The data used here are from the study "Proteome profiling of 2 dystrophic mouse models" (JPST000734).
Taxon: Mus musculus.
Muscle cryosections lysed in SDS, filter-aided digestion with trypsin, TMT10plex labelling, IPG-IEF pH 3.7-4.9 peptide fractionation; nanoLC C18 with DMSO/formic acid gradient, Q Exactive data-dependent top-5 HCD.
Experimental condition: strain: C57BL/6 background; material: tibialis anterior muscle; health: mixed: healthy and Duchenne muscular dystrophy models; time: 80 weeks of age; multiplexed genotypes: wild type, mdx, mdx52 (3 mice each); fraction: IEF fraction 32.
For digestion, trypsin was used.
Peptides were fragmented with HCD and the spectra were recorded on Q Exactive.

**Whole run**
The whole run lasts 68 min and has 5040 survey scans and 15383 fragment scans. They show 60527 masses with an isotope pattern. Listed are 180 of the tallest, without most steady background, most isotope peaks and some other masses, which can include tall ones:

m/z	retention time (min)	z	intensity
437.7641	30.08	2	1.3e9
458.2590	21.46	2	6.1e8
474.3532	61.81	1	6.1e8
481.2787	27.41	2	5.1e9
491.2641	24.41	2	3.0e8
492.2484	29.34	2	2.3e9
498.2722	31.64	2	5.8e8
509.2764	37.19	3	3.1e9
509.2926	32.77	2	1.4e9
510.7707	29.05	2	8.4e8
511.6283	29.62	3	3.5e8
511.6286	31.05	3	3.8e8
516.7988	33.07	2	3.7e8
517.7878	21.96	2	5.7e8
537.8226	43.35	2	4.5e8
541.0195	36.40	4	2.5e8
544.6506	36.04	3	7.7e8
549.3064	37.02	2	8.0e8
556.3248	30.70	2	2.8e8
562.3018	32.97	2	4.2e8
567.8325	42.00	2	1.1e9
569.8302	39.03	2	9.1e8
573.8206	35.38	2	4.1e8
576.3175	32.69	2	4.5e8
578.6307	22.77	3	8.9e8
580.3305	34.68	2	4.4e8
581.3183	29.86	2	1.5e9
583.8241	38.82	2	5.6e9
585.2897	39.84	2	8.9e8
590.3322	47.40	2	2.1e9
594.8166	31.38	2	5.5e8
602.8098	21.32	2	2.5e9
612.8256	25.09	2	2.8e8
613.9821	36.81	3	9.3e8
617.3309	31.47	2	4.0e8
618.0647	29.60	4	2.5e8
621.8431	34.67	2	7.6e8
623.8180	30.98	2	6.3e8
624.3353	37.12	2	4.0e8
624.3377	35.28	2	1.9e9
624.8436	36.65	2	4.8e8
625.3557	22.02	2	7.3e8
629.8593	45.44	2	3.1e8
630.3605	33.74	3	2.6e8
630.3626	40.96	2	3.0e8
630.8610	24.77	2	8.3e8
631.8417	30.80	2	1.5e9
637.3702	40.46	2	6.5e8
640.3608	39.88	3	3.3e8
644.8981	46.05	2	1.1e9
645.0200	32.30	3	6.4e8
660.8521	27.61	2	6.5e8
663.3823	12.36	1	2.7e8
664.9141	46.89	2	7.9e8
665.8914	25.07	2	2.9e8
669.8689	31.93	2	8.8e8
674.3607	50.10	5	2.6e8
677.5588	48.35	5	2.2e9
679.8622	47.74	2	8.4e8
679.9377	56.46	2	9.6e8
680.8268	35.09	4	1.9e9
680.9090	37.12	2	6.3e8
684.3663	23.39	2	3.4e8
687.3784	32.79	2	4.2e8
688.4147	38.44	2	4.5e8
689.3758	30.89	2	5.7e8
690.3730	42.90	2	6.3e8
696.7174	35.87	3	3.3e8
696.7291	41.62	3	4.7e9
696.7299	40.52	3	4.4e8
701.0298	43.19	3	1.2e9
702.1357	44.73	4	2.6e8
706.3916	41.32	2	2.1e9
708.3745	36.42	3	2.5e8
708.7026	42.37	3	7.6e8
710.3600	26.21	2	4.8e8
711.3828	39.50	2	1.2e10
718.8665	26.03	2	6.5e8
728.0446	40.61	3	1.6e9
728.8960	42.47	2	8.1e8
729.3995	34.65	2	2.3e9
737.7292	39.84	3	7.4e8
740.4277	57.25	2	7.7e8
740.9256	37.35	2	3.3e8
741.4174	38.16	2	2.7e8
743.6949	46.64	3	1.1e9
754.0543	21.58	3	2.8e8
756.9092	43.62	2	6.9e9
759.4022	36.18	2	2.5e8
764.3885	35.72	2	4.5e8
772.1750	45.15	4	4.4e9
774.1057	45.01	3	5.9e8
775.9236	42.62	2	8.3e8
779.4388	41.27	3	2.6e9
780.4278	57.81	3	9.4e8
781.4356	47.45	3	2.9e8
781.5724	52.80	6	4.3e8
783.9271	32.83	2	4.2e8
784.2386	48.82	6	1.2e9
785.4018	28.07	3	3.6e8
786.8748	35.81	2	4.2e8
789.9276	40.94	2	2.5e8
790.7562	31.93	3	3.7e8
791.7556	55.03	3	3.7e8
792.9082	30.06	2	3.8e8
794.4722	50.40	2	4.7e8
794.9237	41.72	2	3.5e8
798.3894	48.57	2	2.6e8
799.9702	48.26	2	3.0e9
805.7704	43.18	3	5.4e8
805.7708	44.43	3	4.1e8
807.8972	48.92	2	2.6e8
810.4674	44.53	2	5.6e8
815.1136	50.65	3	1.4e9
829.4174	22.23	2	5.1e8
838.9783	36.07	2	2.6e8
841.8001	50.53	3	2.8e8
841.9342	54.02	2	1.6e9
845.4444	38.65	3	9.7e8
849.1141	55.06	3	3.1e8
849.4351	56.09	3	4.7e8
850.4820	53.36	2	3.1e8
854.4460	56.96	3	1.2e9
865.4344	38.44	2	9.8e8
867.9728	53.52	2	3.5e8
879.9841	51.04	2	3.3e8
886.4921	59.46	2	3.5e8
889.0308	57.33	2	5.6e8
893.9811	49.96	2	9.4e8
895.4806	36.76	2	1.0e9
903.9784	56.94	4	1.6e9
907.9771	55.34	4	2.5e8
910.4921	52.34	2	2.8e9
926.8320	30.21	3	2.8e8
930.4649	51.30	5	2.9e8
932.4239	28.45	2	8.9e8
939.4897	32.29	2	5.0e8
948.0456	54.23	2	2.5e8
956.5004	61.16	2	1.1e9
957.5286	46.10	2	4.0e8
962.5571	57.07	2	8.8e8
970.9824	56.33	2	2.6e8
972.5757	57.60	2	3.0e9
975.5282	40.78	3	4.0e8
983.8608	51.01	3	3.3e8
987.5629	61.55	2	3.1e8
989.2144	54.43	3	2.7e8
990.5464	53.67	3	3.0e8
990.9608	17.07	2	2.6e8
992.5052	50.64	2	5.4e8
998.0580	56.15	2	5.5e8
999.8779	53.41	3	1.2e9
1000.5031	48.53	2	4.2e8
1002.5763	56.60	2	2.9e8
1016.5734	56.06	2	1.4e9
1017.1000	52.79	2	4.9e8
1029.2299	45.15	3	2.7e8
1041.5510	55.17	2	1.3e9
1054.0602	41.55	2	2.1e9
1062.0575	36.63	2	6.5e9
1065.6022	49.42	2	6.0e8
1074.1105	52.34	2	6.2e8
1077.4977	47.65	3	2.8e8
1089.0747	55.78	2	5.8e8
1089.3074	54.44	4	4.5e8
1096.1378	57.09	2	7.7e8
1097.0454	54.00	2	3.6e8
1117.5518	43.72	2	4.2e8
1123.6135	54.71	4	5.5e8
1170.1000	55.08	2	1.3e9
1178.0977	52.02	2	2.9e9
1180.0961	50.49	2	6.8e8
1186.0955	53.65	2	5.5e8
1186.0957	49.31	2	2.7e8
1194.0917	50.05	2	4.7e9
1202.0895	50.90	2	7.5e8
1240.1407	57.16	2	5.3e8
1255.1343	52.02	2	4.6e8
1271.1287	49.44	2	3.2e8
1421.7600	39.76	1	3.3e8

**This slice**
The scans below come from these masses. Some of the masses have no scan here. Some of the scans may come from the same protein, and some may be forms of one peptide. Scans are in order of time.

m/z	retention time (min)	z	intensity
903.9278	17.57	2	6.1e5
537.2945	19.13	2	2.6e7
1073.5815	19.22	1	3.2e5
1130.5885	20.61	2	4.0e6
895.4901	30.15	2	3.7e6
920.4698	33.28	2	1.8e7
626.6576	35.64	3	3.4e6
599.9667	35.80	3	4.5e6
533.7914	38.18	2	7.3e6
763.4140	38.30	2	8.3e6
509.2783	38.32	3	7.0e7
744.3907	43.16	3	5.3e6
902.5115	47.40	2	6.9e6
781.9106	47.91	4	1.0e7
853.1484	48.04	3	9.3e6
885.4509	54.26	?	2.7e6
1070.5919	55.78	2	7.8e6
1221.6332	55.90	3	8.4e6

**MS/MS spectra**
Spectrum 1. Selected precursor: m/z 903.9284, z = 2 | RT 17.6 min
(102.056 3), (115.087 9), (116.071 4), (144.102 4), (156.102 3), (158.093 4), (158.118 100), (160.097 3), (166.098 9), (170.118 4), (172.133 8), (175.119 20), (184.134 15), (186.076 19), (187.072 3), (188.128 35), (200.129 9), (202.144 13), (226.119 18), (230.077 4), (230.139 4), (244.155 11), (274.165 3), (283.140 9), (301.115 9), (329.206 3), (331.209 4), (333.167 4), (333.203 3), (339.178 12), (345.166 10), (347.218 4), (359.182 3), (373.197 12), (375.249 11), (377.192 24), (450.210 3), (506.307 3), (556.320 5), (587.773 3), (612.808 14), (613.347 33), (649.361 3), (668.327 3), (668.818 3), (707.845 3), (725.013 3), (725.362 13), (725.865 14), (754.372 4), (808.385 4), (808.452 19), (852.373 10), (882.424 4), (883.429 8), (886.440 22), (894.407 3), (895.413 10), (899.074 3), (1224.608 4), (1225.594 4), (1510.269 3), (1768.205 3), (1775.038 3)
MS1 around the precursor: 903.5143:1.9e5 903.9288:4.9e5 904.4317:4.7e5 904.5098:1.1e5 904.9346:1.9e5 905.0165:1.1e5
Ion assignments: nothing assigned
ID: unknown

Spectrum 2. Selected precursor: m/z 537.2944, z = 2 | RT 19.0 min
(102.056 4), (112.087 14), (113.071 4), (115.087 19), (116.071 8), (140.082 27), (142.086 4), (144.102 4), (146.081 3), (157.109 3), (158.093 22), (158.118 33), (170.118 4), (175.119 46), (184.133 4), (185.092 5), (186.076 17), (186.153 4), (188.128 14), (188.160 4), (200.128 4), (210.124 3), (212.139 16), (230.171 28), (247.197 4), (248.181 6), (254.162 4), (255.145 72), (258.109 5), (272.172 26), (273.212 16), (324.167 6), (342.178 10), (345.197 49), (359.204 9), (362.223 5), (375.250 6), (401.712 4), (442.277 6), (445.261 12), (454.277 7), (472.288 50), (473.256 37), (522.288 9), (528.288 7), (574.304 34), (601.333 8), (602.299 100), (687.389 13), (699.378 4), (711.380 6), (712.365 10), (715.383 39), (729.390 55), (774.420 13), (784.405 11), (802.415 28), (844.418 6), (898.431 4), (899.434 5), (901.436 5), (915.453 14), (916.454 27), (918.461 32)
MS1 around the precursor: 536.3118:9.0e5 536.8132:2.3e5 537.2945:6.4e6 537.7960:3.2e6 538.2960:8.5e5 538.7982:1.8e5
Ion assignments: {"y1": 175.12, "y2": 272.17, "y3": 359.20, "y4": 472.29, "y5": 601.33, "y6": 729.39, "b1": 345.20, "b2": 473.26, "b3": 602.30, "b4": 715.38, "b5": 802.42, "y1-H2O": 157.11, "y1-NH3": 158.09, "y2-H2O": 254.16, "y2-NH3": 255.15, "y3-NH3": 342.18, "y4-H2O": 454.28, "y6-H2O": 711.38, "y6-NH3": 712.37, "b5-H2O": 784.41, "a2": 445.26, "a3": 574.30, "a4": 687.39, "a5": 774.42, "precursor-H2O^2+": 528.29, "internal-SP": 185.09, "internal-QE": 258.11, "Imm-E": 102.06, "Imm-R-NH3": 112.09, "intact tag": 230.17}
ID: (tmt)-DQELSPR
Est. probability: 0.99
Protein: NADH dehydrogenase [ubiquinone] 1 beta subcomplex subunit 6 (Ndufb6, Q3UIU2)

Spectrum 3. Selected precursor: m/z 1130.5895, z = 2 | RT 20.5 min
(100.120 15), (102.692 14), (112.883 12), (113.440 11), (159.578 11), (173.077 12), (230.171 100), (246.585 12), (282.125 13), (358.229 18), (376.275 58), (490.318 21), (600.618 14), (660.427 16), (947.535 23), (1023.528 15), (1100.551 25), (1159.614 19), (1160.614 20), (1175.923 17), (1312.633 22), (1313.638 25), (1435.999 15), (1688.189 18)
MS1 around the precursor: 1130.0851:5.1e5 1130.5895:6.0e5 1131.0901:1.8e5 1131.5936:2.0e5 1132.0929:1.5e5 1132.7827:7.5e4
Ion assignments: nothing assigned
ID: unidentified

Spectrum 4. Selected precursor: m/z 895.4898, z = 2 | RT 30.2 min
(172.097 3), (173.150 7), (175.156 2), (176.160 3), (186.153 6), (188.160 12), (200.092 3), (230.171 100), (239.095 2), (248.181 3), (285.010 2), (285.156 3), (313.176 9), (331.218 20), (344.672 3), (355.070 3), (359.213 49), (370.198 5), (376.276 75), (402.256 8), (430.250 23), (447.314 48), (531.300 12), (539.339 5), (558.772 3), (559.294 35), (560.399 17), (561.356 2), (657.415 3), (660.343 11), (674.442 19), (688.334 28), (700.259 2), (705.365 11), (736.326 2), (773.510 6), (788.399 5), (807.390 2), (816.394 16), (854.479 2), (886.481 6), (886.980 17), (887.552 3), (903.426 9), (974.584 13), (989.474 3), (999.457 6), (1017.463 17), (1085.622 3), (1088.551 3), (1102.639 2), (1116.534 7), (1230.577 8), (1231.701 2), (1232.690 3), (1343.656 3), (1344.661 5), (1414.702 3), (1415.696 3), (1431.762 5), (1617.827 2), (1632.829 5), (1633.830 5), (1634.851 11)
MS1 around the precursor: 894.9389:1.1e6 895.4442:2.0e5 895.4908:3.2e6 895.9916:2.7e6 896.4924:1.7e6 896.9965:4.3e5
Ion assignments: {"y1": 376.28, "y2": 447.31, "y3": 560.40, "y4": 674.44, "y5": 773.51, "y6": 887.55, "y7": 974.58, "y8": 1102.64, "y11": 1431.76, "b1": 359.21, "b2": 430.25, "b3": 559.29, "b4": 688.33, "b5": 816.39, "b6": 903.43, "b7": 1017.46, "b8": 1116.53, "b9": 1230.58, "b10": 1343.66, "b11": 1414.70, "y4-NH3": 657.42, "y8-NH3": 1085.62, "b7-H2O": 999.46, "a1": 331.22, "a2": 402.26, "a3": 531.30, "a4": 660.34, "a5": 788.40, "a7": 989.47, "precursor-H2O^2+": 886.48, "precursor-NH3^2+": 886.98, "intact tag": 230.17, "b11 isotope": 1415.70}
ID: (tmt)-EAEEQSNVNLAK(tmt)
Est. probability: 0.99
Protein: Myosin-4 (Myh4, Q5SX39) (or a close relative)

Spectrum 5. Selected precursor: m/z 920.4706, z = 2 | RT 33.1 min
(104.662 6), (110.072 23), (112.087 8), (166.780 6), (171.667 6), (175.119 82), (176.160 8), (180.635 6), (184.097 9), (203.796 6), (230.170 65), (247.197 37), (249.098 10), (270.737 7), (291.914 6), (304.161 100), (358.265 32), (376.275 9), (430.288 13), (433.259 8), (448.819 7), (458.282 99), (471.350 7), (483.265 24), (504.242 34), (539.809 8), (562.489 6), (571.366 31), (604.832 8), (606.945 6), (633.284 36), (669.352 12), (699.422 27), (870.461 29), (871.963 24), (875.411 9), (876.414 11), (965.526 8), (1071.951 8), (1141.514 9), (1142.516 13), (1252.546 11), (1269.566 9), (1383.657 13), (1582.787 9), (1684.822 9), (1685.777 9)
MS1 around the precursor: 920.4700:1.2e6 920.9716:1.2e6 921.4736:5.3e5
Ion assignments: {"y1": 175.12, "y2": 304.16, "y4": 504.24, "y5": 633.28, "y7": 875.41, "y9": 1141.51, "y10": 1269.57, "b1": 458.28, "b2": 571.37, "b3": 699.42, "b5": 965.53, "b6^2+": 539.81, "y10-NH3": 1252.55, "a1": 430.29, "Imm-H": 110.07, "Imm-R-NH3": 112.09, "intact tag": 230.17}
ID: (tmt)-K(succ)IQHELEEAEER
Est. probability: 0.45
Other contenders: (tmt)-K(succ)LQHELEEAEER (0.45)
The I/L forms fit the peaks equally well.
Protein: Myosin-4 (Myh4, Q5SX39) (or a close relative)

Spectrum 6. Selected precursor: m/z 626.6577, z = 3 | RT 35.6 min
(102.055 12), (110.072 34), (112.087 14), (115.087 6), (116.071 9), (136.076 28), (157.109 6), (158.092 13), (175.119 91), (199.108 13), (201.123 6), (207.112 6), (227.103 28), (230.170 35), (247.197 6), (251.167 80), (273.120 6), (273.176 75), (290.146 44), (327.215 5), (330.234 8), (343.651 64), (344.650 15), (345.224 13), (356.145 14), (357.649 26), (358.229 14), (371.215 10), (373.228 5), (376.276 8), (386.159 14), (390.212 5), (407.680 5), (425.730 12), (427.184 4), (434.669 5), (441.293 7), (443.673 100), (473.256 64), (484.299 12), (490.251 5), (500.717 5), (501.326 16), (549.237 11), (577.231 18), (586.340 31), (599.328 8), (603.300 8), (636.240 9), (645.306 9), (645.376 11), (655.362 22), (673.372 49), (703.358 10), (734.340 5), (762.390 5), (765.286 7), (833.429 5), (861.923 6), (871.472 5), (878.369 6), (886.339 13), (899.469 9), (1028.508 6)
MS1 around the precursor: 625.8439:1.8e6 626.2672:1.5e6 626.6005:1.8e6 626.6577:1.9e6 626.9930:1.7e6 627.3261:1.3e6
Ion assignments: {"y1": 175.12, "y4": 501.33, "y4^2+": 251.17, "y6^2+": 390.21, "y7^2+": 425.73, "y8^2+": 490.25, "y10^2+": 603.30, "y12^2+": 703.36, "b1": 358.23, "b2": 473.26, "b3": 586.34, "b4": 673.37, "b6": 899.47, "b7": 1028.51, "y1-H2O": 157.11, "y1-NH3": 158.09, "y3-NH3": 371.22, "y4-NH3": 484.30, "y5-NH3": 599.33, "y6-NH3": 762.39, "y7-NH3": 833.43, "b4-H2O": 655.36, "a1": 330.23, "a4": 645.38, "a6": 871.47, "internal-PE-CO": 199.11, "internal-LS": 201.12, "internal-PE": 227.10, "internal-LGR": 327.22, "internal-PEE": 356.15, "internal-PEEA": 427.18, "Imm-E": 102.06, "Imm-R-NH3": 112.09, "Imm-Y": 136.08, "intact tag": 230.17}
ID: (tmt)-QDLSPEEAYDLGRR
Est. probability: 0.99
Protein: Proteasome subunit beta type-8 (Psmb8, P28063)

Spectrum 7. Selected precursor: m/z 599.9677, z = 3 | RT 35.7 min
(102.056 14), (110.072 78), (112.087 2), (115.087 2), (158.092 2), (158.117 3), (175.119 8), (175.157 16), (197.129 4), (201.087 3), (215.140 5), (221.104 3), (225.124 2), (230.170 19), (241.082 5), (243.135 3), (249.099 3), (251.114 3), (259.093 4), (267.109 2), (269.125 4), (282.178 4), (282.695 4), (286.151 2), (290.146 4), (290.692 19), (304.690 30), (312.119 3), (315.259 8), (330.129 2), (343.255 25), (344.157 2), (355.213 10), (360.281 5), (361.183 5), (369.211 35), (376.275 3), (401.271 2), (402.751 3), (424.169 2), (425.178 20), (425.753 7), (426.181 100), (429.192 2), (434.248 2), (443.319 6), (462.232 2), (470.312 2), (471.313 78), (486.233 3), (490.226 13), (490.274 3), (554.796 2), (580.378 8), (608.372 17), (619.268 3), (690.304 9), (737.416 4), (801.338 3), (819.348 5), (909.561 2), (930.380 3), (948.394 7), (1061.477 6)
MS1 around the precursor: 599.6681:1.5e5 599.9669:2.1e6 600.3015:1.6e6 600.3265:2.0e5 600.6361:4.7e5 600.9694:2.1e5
Ion assignments: {"y3": 361.18, "y4": 490.23, "y5": 619.27, "y6": 690.30, "y7": 819.35, "y8": 948.39, "y9": 1061.48, "b1": 343.26, "b2": 471.31, "b3": 608.37, "b3^2+": 304.69, "b4": 737.42, "b4^2+": 369.21, "b5^2+": 425.75, "b6^2+": 490.27, "b7^2+": 554.80, "y3-NH3": 344.16, "y7-H2O": 801.34, "y8-H2O": 930.38, "a1": 315.26, "a2": 443.32, "a3": 580.38, "internal-EA": 201.09, "internal-EL-CO": 215.14, "internal-EL-H2O": 225.12, "internal-EE-H2O": 241.08, "internal-EL": 243.14, "internal-HE-H2O": 249.10, "internal-EE": 259.09, "internal-HE": 267.11, "internal-ER": 286.15, "internal-EEA-H2O": 312.12, "internal-EEA": 330.13, "internal-AEER": 486.23, "Imm-E": 102.06, "Imm-H": 110.07, "Imm-R-NH3": 112.09, "intact tag": 230.17}
ID: (tmt)-IQHELEEAEERAD
Est. probability: 0.50
Other contenders: (tmt)-LQHELEEAEERAD (0.50)
The I/L forms fit the peaks equally well.
Protein: Myosin-4 (Myh4, Q5SX39) (or a close relative)

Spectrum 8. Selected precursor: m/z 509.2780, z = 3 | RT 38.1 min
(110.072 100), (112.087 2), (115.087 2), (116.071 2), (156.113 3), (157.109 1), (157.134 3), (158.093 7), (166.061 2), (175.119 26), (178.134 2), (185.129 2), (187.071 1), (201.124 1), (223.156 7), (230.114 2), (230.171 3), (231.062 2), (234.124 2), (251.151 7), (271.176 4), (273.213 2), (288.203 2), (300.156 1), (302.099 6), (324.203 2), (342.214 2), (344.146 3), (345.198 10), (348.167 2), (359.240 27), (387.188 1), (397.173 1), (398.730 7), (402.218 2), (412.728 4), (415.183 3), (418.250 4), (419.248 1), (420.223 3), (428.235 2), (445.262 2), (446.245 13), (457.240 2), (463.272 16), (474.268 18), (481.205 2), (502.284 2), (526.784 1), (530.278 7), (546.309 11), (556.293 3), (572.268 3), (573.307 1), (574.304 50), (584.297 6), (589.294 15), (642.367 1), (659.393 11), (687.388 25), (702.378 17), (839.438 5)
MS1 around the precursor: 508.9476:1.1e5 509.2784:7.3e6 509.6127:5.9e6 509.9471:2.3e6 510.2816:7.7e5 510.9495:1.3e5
Ion assignments: {"y1": 175.12, "y2": 288.20, "y3": 359.24, "y4": 474.27, "y5": 589.29, "y6": 702.38, "y7": 839.44, "y7^2+": 420.22, "b1": 345.20, "b2": 446.25, "b3": 574.30, "b4": 687.39, "b5^2+": 412.73, "b7^2+": 526.78, "b8^2+": 584.30, "y1-H2O": 157.11, "y1-NH3": 158.09, "y2-NH3": 271.18, "y3-NH3": 342.21, "y4-NH3": 457.24, "y5-NH3": 572.27, "b2-H2O": 428.24, "b3-H2O": 556.29, "a2": 418.25, "a3": 546.31, "a4": 659.39, "internal-AL-CO": 157.13, "internal-AL": 185.13, "internal-DA": 187.07, "internal-LH-CO": 223.16, "internal-TQ": 230.11, "internal-DD": 231.06, "internal-LH": 251.15, "internal-DAL": 300.16, "internal-DDA": 302.10, "internal-LDD": 344.15, "internal-LDDA": 415.18, "internal-HLDD": 481.21, "Imm-H": 110.07, "Imm-R-NH3": 112.09, "intact tag": 230.17}
ID: (tmt)-DTQLHLDDALR
Est. probability: 0.99
Protein: Myosin-4 (Myh4, Q5SX39) (or a close relative)

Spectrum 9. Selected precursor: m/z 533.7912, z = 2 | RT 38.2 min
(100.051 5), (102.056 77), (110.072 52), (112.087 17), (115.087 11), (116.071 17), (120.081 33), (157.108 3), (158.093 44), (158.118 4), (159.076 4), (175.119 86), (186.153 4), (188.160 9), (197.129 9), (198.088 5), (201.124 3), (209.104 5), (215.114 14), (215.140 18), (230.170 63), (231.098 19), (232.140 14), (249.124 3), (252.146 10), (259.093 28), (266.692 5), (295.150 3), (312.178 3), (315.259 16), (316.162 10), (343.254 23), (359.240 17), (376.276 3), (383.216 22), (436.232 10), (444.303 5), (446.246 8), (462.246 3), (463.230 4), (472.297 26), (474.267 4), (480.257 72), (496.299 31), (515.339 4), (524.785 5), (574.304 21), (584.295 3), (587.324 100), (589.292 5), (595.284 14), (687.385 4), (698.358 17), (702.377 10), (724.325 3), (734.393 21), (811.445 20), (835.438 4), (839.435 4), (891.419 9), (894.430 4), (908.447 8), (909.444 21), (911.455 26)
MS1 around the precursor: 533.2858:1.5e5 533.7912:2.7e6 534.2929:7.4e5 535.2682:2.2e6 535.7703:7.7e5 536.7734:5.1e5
Ion assignments: {"y1": 175.12, "y2": 232.14, "y4": 480.26, "y5": 595.28, "y6": 724.33, "b1": 343.25, "b2": 472.30, "b3": 587.32, "b4": 734.39, "b5": 835.44, "y1-H2O": 157.11, "y1-NH3": 158.09, "y2-NH3": 215.11, "y3-NH3": 316.16, "y4-H2O": 462.25, "y4-NH3": 463.23, "a1": 315.26, "a2": 444.30, "precursor-H2O^2+": 524.79, "internal-TG": 159.08, "internal-FT": 249.12, "Imm-E": 102.06, "Imm-R-NH3": 112.09, "Imm-F": 120.08, "intact tag": 230.17}
ID: (tmt)-LEDFTGR
Est. probability: 0.99
Protein: Guanylate cyclase soluble subunit alpha-1 (Gucy1a1, Q9ERL9)

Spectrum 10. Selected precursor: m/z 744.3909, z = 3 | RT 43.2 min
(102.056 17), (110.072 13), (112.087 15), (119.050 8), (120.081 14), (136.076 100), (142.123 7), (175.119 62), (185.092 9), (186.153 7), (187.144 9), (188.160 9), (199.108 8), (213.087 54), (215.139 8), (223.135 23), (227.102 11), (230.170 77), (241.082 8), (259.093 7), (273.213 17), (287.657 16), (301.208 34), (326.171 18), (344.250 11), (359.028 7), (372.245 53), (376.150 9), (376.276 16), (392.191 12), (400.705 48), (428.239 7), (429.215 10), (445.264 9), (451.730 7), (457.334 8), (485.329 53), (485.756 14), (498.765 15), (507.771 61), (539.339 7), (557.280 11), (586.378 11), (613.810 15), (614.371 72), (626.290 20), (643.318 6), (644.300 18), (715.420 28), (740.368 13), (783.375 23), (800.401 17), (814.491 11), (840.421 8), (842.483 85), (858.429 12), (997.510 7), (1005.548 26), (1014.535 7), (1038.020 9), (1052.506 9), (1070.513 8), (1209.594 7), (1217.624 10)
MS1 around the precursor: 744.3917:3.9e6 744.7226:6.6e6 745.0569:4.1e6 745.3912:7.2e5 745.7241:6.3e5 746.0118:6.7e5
Ion assignments: {"y1": 175.12, "y3": 445.26, "y3^2+": 223.14, "y4^2+": 287.66, "y6": 800.40, "y6^2+": 400.71, "y8": 1014.54, "y8^2+": 507.77, "y10^2+": 613.81, "b1": 301.21, "b2": 372.25, "b3": 485.33, "b4": 614.37, "b6": 842.48, "b7": 1005.55, "b9": 1217.62, "y3-NH3": 428.24, "y4-NH3": 557.28, "y6-NH3": 783.38, "y6-NH3^2+": 392.19, "y8-NH3": 997.51, "y8-H2O^2+": 498.77, "y10-NH3": 1209.59, "a1": 273.21, "a2": 344.25, "a3": 457.33, "a4": 586.38, "a6": 814.49, "internal-PD-CO": 185.09, "internal-LT-CO": 187.14, "internal-TP": 199.11, "internal-PD": 213.09, "internal-LT": 215.14, "internal-PE": 227.10, "internal-EE-H2O": 241.08, "internal-EE": 259.09, "internal-PDL": 326.17, "internal-YPD": 376.15, "internal-PEENR": 626.29, "Imm-E": 102.06, "Imm-R-NH3": 112.09, "Imm-Y": 136.08, "intact tag": 230.17}
ID: (tmt)-AALEEVYPDLTPEENRR
Est. probability: 0.99
Protein: 5'-3' exoribonuclease 2 (Xrn2, Q9DBR1)

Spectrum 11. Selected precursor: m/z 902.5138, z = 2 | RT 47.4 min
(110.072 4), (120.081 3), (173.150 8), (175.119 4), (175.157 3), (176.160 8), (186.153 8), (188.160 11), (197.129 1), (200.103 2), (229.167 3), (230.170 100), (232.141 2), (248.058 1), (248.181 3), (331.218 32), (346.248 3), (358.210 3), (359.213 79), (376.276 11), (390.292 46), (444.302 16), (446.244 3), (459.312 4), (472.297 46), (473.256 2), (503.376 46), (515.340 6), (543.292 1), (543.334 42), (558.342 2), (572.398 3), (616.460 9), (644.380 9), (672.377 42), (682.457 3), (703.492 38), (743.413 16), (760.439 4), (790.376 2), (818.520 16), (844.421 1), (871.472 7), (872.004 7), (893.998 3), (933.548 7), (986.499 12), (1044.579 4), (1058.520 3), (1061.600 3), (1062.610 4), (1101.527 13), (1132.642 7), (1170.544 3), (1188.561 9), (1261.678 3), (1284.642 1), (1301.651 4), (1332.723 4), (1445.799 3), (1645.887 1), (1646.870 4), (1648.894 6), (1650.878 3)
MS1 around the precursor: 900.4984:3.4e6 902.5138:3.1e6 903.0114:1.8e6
Ion assignments: nothing assigned
ID: no peptide assigned

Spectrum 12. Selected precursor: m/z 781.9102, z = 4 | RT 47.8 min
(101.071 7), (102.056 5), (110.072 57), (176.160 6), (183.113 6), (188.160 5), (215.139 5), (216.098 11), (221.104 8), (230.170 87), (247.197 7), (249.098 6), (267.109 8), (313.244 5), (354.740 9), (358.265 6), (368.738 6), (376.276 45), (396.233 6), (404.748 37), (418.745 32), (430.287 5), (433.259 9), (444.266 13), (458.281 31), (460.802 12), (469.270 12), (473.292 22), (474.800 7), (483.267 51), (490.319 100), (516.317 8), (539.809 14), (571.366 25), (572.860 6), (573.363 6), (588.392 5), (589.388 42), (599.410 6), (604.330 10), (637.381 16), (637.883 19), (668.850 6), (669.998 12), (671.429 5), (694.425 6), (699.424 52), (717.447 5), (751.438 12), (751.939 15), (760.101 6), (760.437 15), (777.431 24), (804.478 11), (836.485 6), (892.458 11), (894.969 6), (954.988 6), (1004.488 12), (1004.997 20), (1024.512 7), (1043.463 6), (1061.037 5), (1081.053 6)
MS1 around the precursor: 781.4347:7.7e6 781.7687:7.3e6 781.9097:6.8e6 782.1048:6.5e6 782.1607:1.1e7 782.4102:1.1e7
Ion assignments: {"y1": 376.28, "y2": 490.32, "y3": 589.39, "y4": 717.45, "y5": 804.48, "y14^2+": 894.97, "b1": 458.28, "b2": 571.37, "b3": 699.42, "b4": 836.49, "b4^2+": 418.75, "b5^2+": 483.27, "b6^2+": 539.81, "b7^2+": 604.33, "b8^2+": 668.85, "b14^2+": 1004.49, "b14^3+": 670.00, "b15^2+": 1061.04, "y1-H2O": 358.27, "y2-NH3": 473.29, "a1": 430.29, "a3": 671.43, "internal-SQ": 216.10, "internal-HE-H2O": 249.10, "internal-HE": 267.11, "Imm-Q": 101.07, "Imm-E": 102.06, "Imm-H": 110.07, "intact tag": 230.17, "b14^2+ isotope": 1005.00}
ID: (tmt)-K(succ)IQHELEEAEERADIAESQVNK(tmt)
Est. probability: 0.45
Other contenders: (tmt)-K(succ)LQHELEEAEERADIAESQVNK(tmt) (0.45)
The I/L forms fit the peaks equally well.
Protein: Myosin-4 (Myh4, Q5SX39) (or a close relative)

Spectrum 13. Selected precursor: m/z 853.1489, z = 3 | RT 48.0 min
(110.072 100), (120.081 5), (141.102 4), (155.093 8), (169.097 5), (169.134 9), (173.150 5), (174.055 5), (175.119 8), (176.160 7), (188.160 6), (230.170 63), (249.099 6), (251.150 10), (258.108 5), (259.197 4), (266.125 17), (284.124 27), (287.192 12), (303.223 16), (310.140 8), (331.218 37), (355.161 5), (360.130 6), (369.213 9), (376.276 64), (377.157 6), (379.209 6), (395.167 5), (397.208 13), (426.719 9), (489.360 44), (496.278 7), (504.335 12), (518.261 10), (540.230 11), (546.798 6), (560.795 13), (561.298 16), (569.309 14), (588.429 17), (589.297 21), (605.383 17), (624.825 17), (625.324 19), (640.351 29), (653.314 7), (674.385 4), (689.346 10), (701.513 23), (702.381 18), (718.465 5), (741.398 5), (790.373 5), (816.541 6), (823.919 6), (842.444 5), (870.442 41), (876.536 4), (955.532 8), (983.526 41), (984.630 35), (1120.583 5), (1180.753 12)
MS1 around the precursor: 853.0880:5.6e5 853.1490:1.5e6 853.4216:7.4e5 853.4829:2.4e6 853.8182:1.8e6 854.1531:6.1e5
Ion assignments: {"y1": 376.28, "y2": 489.36, "y3": 588.43, "y4": 701.51, "y5": 816.54, "y7": 984.63, "y9": 1180.75, "b1": 331.22, "b4": 640.35, "b5": 741.40, "b6": 870.44, "b7": 983.53, "b8": 1120.58, "b8^2+": 560.80, "b9^2+": 624.83, "b10^2+": 689.35, "a1": 303.22, "a6": 842.44, "a7": 955.53, "internal-PA-CO": 141.10, "internal-PA": 169.10, "internal-LH": 251.15, "internal-QE": 258.11, "internal-HQ": 266.13, "internal-PAD": 284.12, "internal-PPD": 310.14, "internal-QEP": 355.16, "internal-HQE-H2O": 377.16, "internal-LHQ": 379.21, "internal-HQE": 395.17, "internal-PADL": 397.21, "internal-PADLV": 496.28, "internal-PPDTE": 540.23, "internal-PPDTEL": 653.31, "Imm-H": 110.07, "intact tag": 230.17, "b8^2+ isotope": 561.30, "b9^2+ isotope": 625.32}
ID: (tmt)-TPPDTELHQEPVPADLVLK(tmt)
Est. probability: 0.99
Protein: FYVE and coiled-coil domain-containing protein 1 (Fyco1, Q8VDC1)

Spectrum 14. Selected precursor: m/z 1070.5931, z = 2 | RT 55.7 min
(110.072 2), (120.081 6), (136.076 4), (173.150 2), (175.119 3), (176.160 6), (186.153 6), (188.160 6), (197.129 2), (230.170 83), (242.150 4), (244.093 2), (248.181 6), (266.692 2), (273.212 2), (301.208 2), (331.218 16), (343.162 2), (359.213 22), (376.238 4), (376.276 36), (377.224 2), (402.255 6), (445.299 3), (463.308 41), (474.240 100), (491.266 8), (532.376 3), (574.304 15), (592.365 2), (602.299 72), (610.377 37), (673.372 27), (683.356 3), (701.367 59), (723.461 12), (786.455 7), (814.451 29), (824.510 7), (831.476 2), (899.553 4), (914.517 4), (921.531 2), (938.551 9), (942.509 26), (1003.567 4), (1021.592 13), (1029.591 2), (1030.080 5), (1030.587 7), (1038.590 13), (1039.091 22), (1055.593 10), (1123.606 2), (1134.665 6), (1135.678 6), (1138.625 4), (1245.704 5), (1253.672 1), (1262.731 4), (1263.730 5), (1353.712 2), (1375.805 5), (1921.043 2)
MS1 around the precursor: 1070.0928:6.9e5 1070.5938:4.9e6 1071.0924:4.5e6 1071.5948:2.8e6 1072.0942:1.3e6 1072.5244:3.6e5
Ion assignments: {"y1": 376.28, "y2": 463.31, "y3": 610.38, "y4": 723.46, "y5": 824.51, "y6": 938.55, "b1": 359.21, "b2": 474.24, "b3": 602.30, "b4": 701.37, "b5": 814.45, "b6": 942.51, "b7": 1055.59, "y2-H2O": 445.30, "y3-H2O": 592.37, "y6-NH3": 921.53, "y7-CH4SO": 1021.59, "y8-CH4SO": 1134.67, "y9-CH4SO": 1262.73, "b4-H2O": 683.36, "b8-CH4SO": 1138.63, "a1": 331.22, "a3": 574.30, "a4": 673.37, "a5": 786.46, "a6": 914.52, "precursor-CH4SO^2+": 1038.59, "internal-IQ": 242.15, "internal-DQ": 244.09, "internal-DQV": 343.16, "Imm-F": 120.08, "intact tag": 230.17, "precursor-CH4SO^2+ isotope": 1039.09, "y8-CH4SO isotope": 1135.68, "y9-CH4SO isotope": 1263.73}
ID: (tmt)-EDQVIQLM(ox)NTIFSK(tmt)
Est. probability: 0.99
Protein: Dolichyl-diphosphooligosaccharide--protein glycosyltransferase subunit 2 (Rpn2, Q9DBG6)

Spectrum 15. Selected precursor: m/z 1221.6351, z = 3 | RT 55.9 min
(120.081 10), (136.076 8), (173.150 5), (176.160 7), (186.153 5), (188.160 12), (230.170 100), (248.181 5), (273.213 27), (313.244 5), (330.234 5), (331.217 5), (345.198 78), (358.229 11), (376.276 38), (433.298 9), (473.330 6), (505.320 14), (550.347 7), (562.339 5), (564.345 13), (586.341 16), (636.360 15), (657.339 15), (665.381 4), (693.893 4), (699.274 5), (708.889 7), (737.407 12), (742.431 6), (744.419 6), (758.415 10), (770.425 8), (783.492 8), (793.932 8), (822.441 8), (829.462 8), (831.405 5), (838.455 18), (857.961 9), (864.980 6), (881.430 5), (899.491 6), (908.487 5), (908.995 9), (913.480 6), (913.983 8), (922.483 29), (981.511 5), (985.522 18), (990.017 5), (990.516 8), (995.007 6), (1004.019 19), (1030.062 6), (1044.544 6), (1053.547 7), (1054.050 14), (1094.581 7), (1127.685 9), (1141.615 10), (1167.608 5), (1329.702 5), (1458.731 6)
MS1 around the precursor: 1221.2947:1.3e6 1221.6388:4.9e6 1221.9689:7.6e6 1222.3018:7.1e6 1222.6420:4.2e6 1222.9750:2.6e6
Ion assignments: {"y1": 376.28, "y2": 505.32, "y3": 636.36, "y4": 737.41, "y5": 838.46, "y6": 985.52, "y8": 1141.62, "y10": 1329.70, "y11": 1458.73, "b1": 345.20, "b4": 657.34, "b5": 770.43, "b6": 1127.69, "b6^2+": 564.35, "b7^2+": 665.38, "b8^2+": 693.89, "b9^2+": 758.42, "b10^2+": 793.93, "b11^2+": 822.44, "b12^2+": 857.96, "b13^2+": 922.48, "b14^2+": 1004.02, "b15^2+": 1053.55, "b17^2+": 1167.61, "b13-H2O^2+": 913.48, "b14-H2O^2+": 995.01, "b15-H2O^2+": 1044.54, "b16-NH3^2+": 1094.58, "a5": 742.43, "internal-PTNIK(tmt)": 783.49, "Imm-F": 120.08, "Imm-Y": 136.08, "intact tag": 230.17, "b13-H2O^2+ isotope": 913.98, "b15^2+ isotope": 1054.05}
ID: (tmt)-DPTNIK(tmt)W(ox)GEAGAEYVVESTGVFTTMEK(tmt)
Est. probability: 0.90
Protein: Glyceraldehyde-3-phosphate dehydrogenase (Gapdh, P16858)

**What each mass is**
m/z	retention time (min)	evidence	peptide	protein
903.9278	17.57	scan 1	not assigned	-
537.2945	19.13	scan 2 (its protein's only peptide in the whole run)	(tmt)-DQELSPR	Ndufb6 (rests on one peptide)
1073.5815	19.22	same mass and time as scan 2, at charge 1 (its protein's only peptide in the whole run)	(tmt)-DQELSPR	Ndufb6 (rests on one peptide)
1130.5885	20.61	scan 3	not assigned	-
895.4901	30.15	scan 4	(tmt)-EAEEQSNVNLAK(tmt)	Myh4 (or a close relative)
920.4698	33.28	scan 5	(tmt)-K(succ)IQHELEEAEER (I or L uncertain)	Myh4 (or a close relative)
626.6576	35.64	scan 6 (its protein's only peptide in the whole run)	(tmt)-QDLSPEEAYDLGRR	Psmb8 (rests on one peptide)
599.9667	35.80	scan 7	(tmt)-IQHELEEAEERAD (I or L uncertain)	Myh4 (or a close relative)
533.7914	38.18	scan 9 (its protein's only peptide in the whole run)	(tmt)-LEDFTGR	Gucy1a1 (rests on one peptide)
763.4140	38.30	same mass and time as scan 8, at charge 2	(tmt)-DTQLHLDDALR	Myh4 (or a close relative)
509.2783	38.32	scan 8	(tmt)-DTQLHLDDALR	Myh4 (or a close relative)
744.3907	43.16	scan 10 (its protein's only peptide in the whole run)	(tmt)-AALEEVYPDLTPEENRR	Xrn2 (rests on one peptide)
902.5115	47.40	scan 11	not assigned	-
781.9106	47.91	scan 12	(tmt)-K(succ)IQHELEEAEERADIAESQVNK(tmt) (I or L uncertain)	Myh4 (or a close relative)
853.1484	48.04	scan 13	(tmt)-TPPDTELHQEPVPADLVLK(tmt)	Fyco1
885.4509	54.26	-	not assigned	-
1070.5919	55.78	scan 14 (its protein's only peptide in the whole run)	(tmt)-EDQVIQLM(ox)NTIFSK(tmt)	Rpn2 (rests on one peptide)
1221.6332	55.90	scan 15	(tmt)-DPTNIK(tmt)W(ox)GEAGAEYVVESTGVFTTMEK(tmt)	Gapdh

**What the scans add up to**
- Scans 4, 5, 7, 8 and 12: 5 peptides of Myosin-4 (Myh4, Q5SX39). These scans cover residues 1656-1666, 1888-1899 and 1902-1923 of its 1939 residues. Each could also come from a close relative.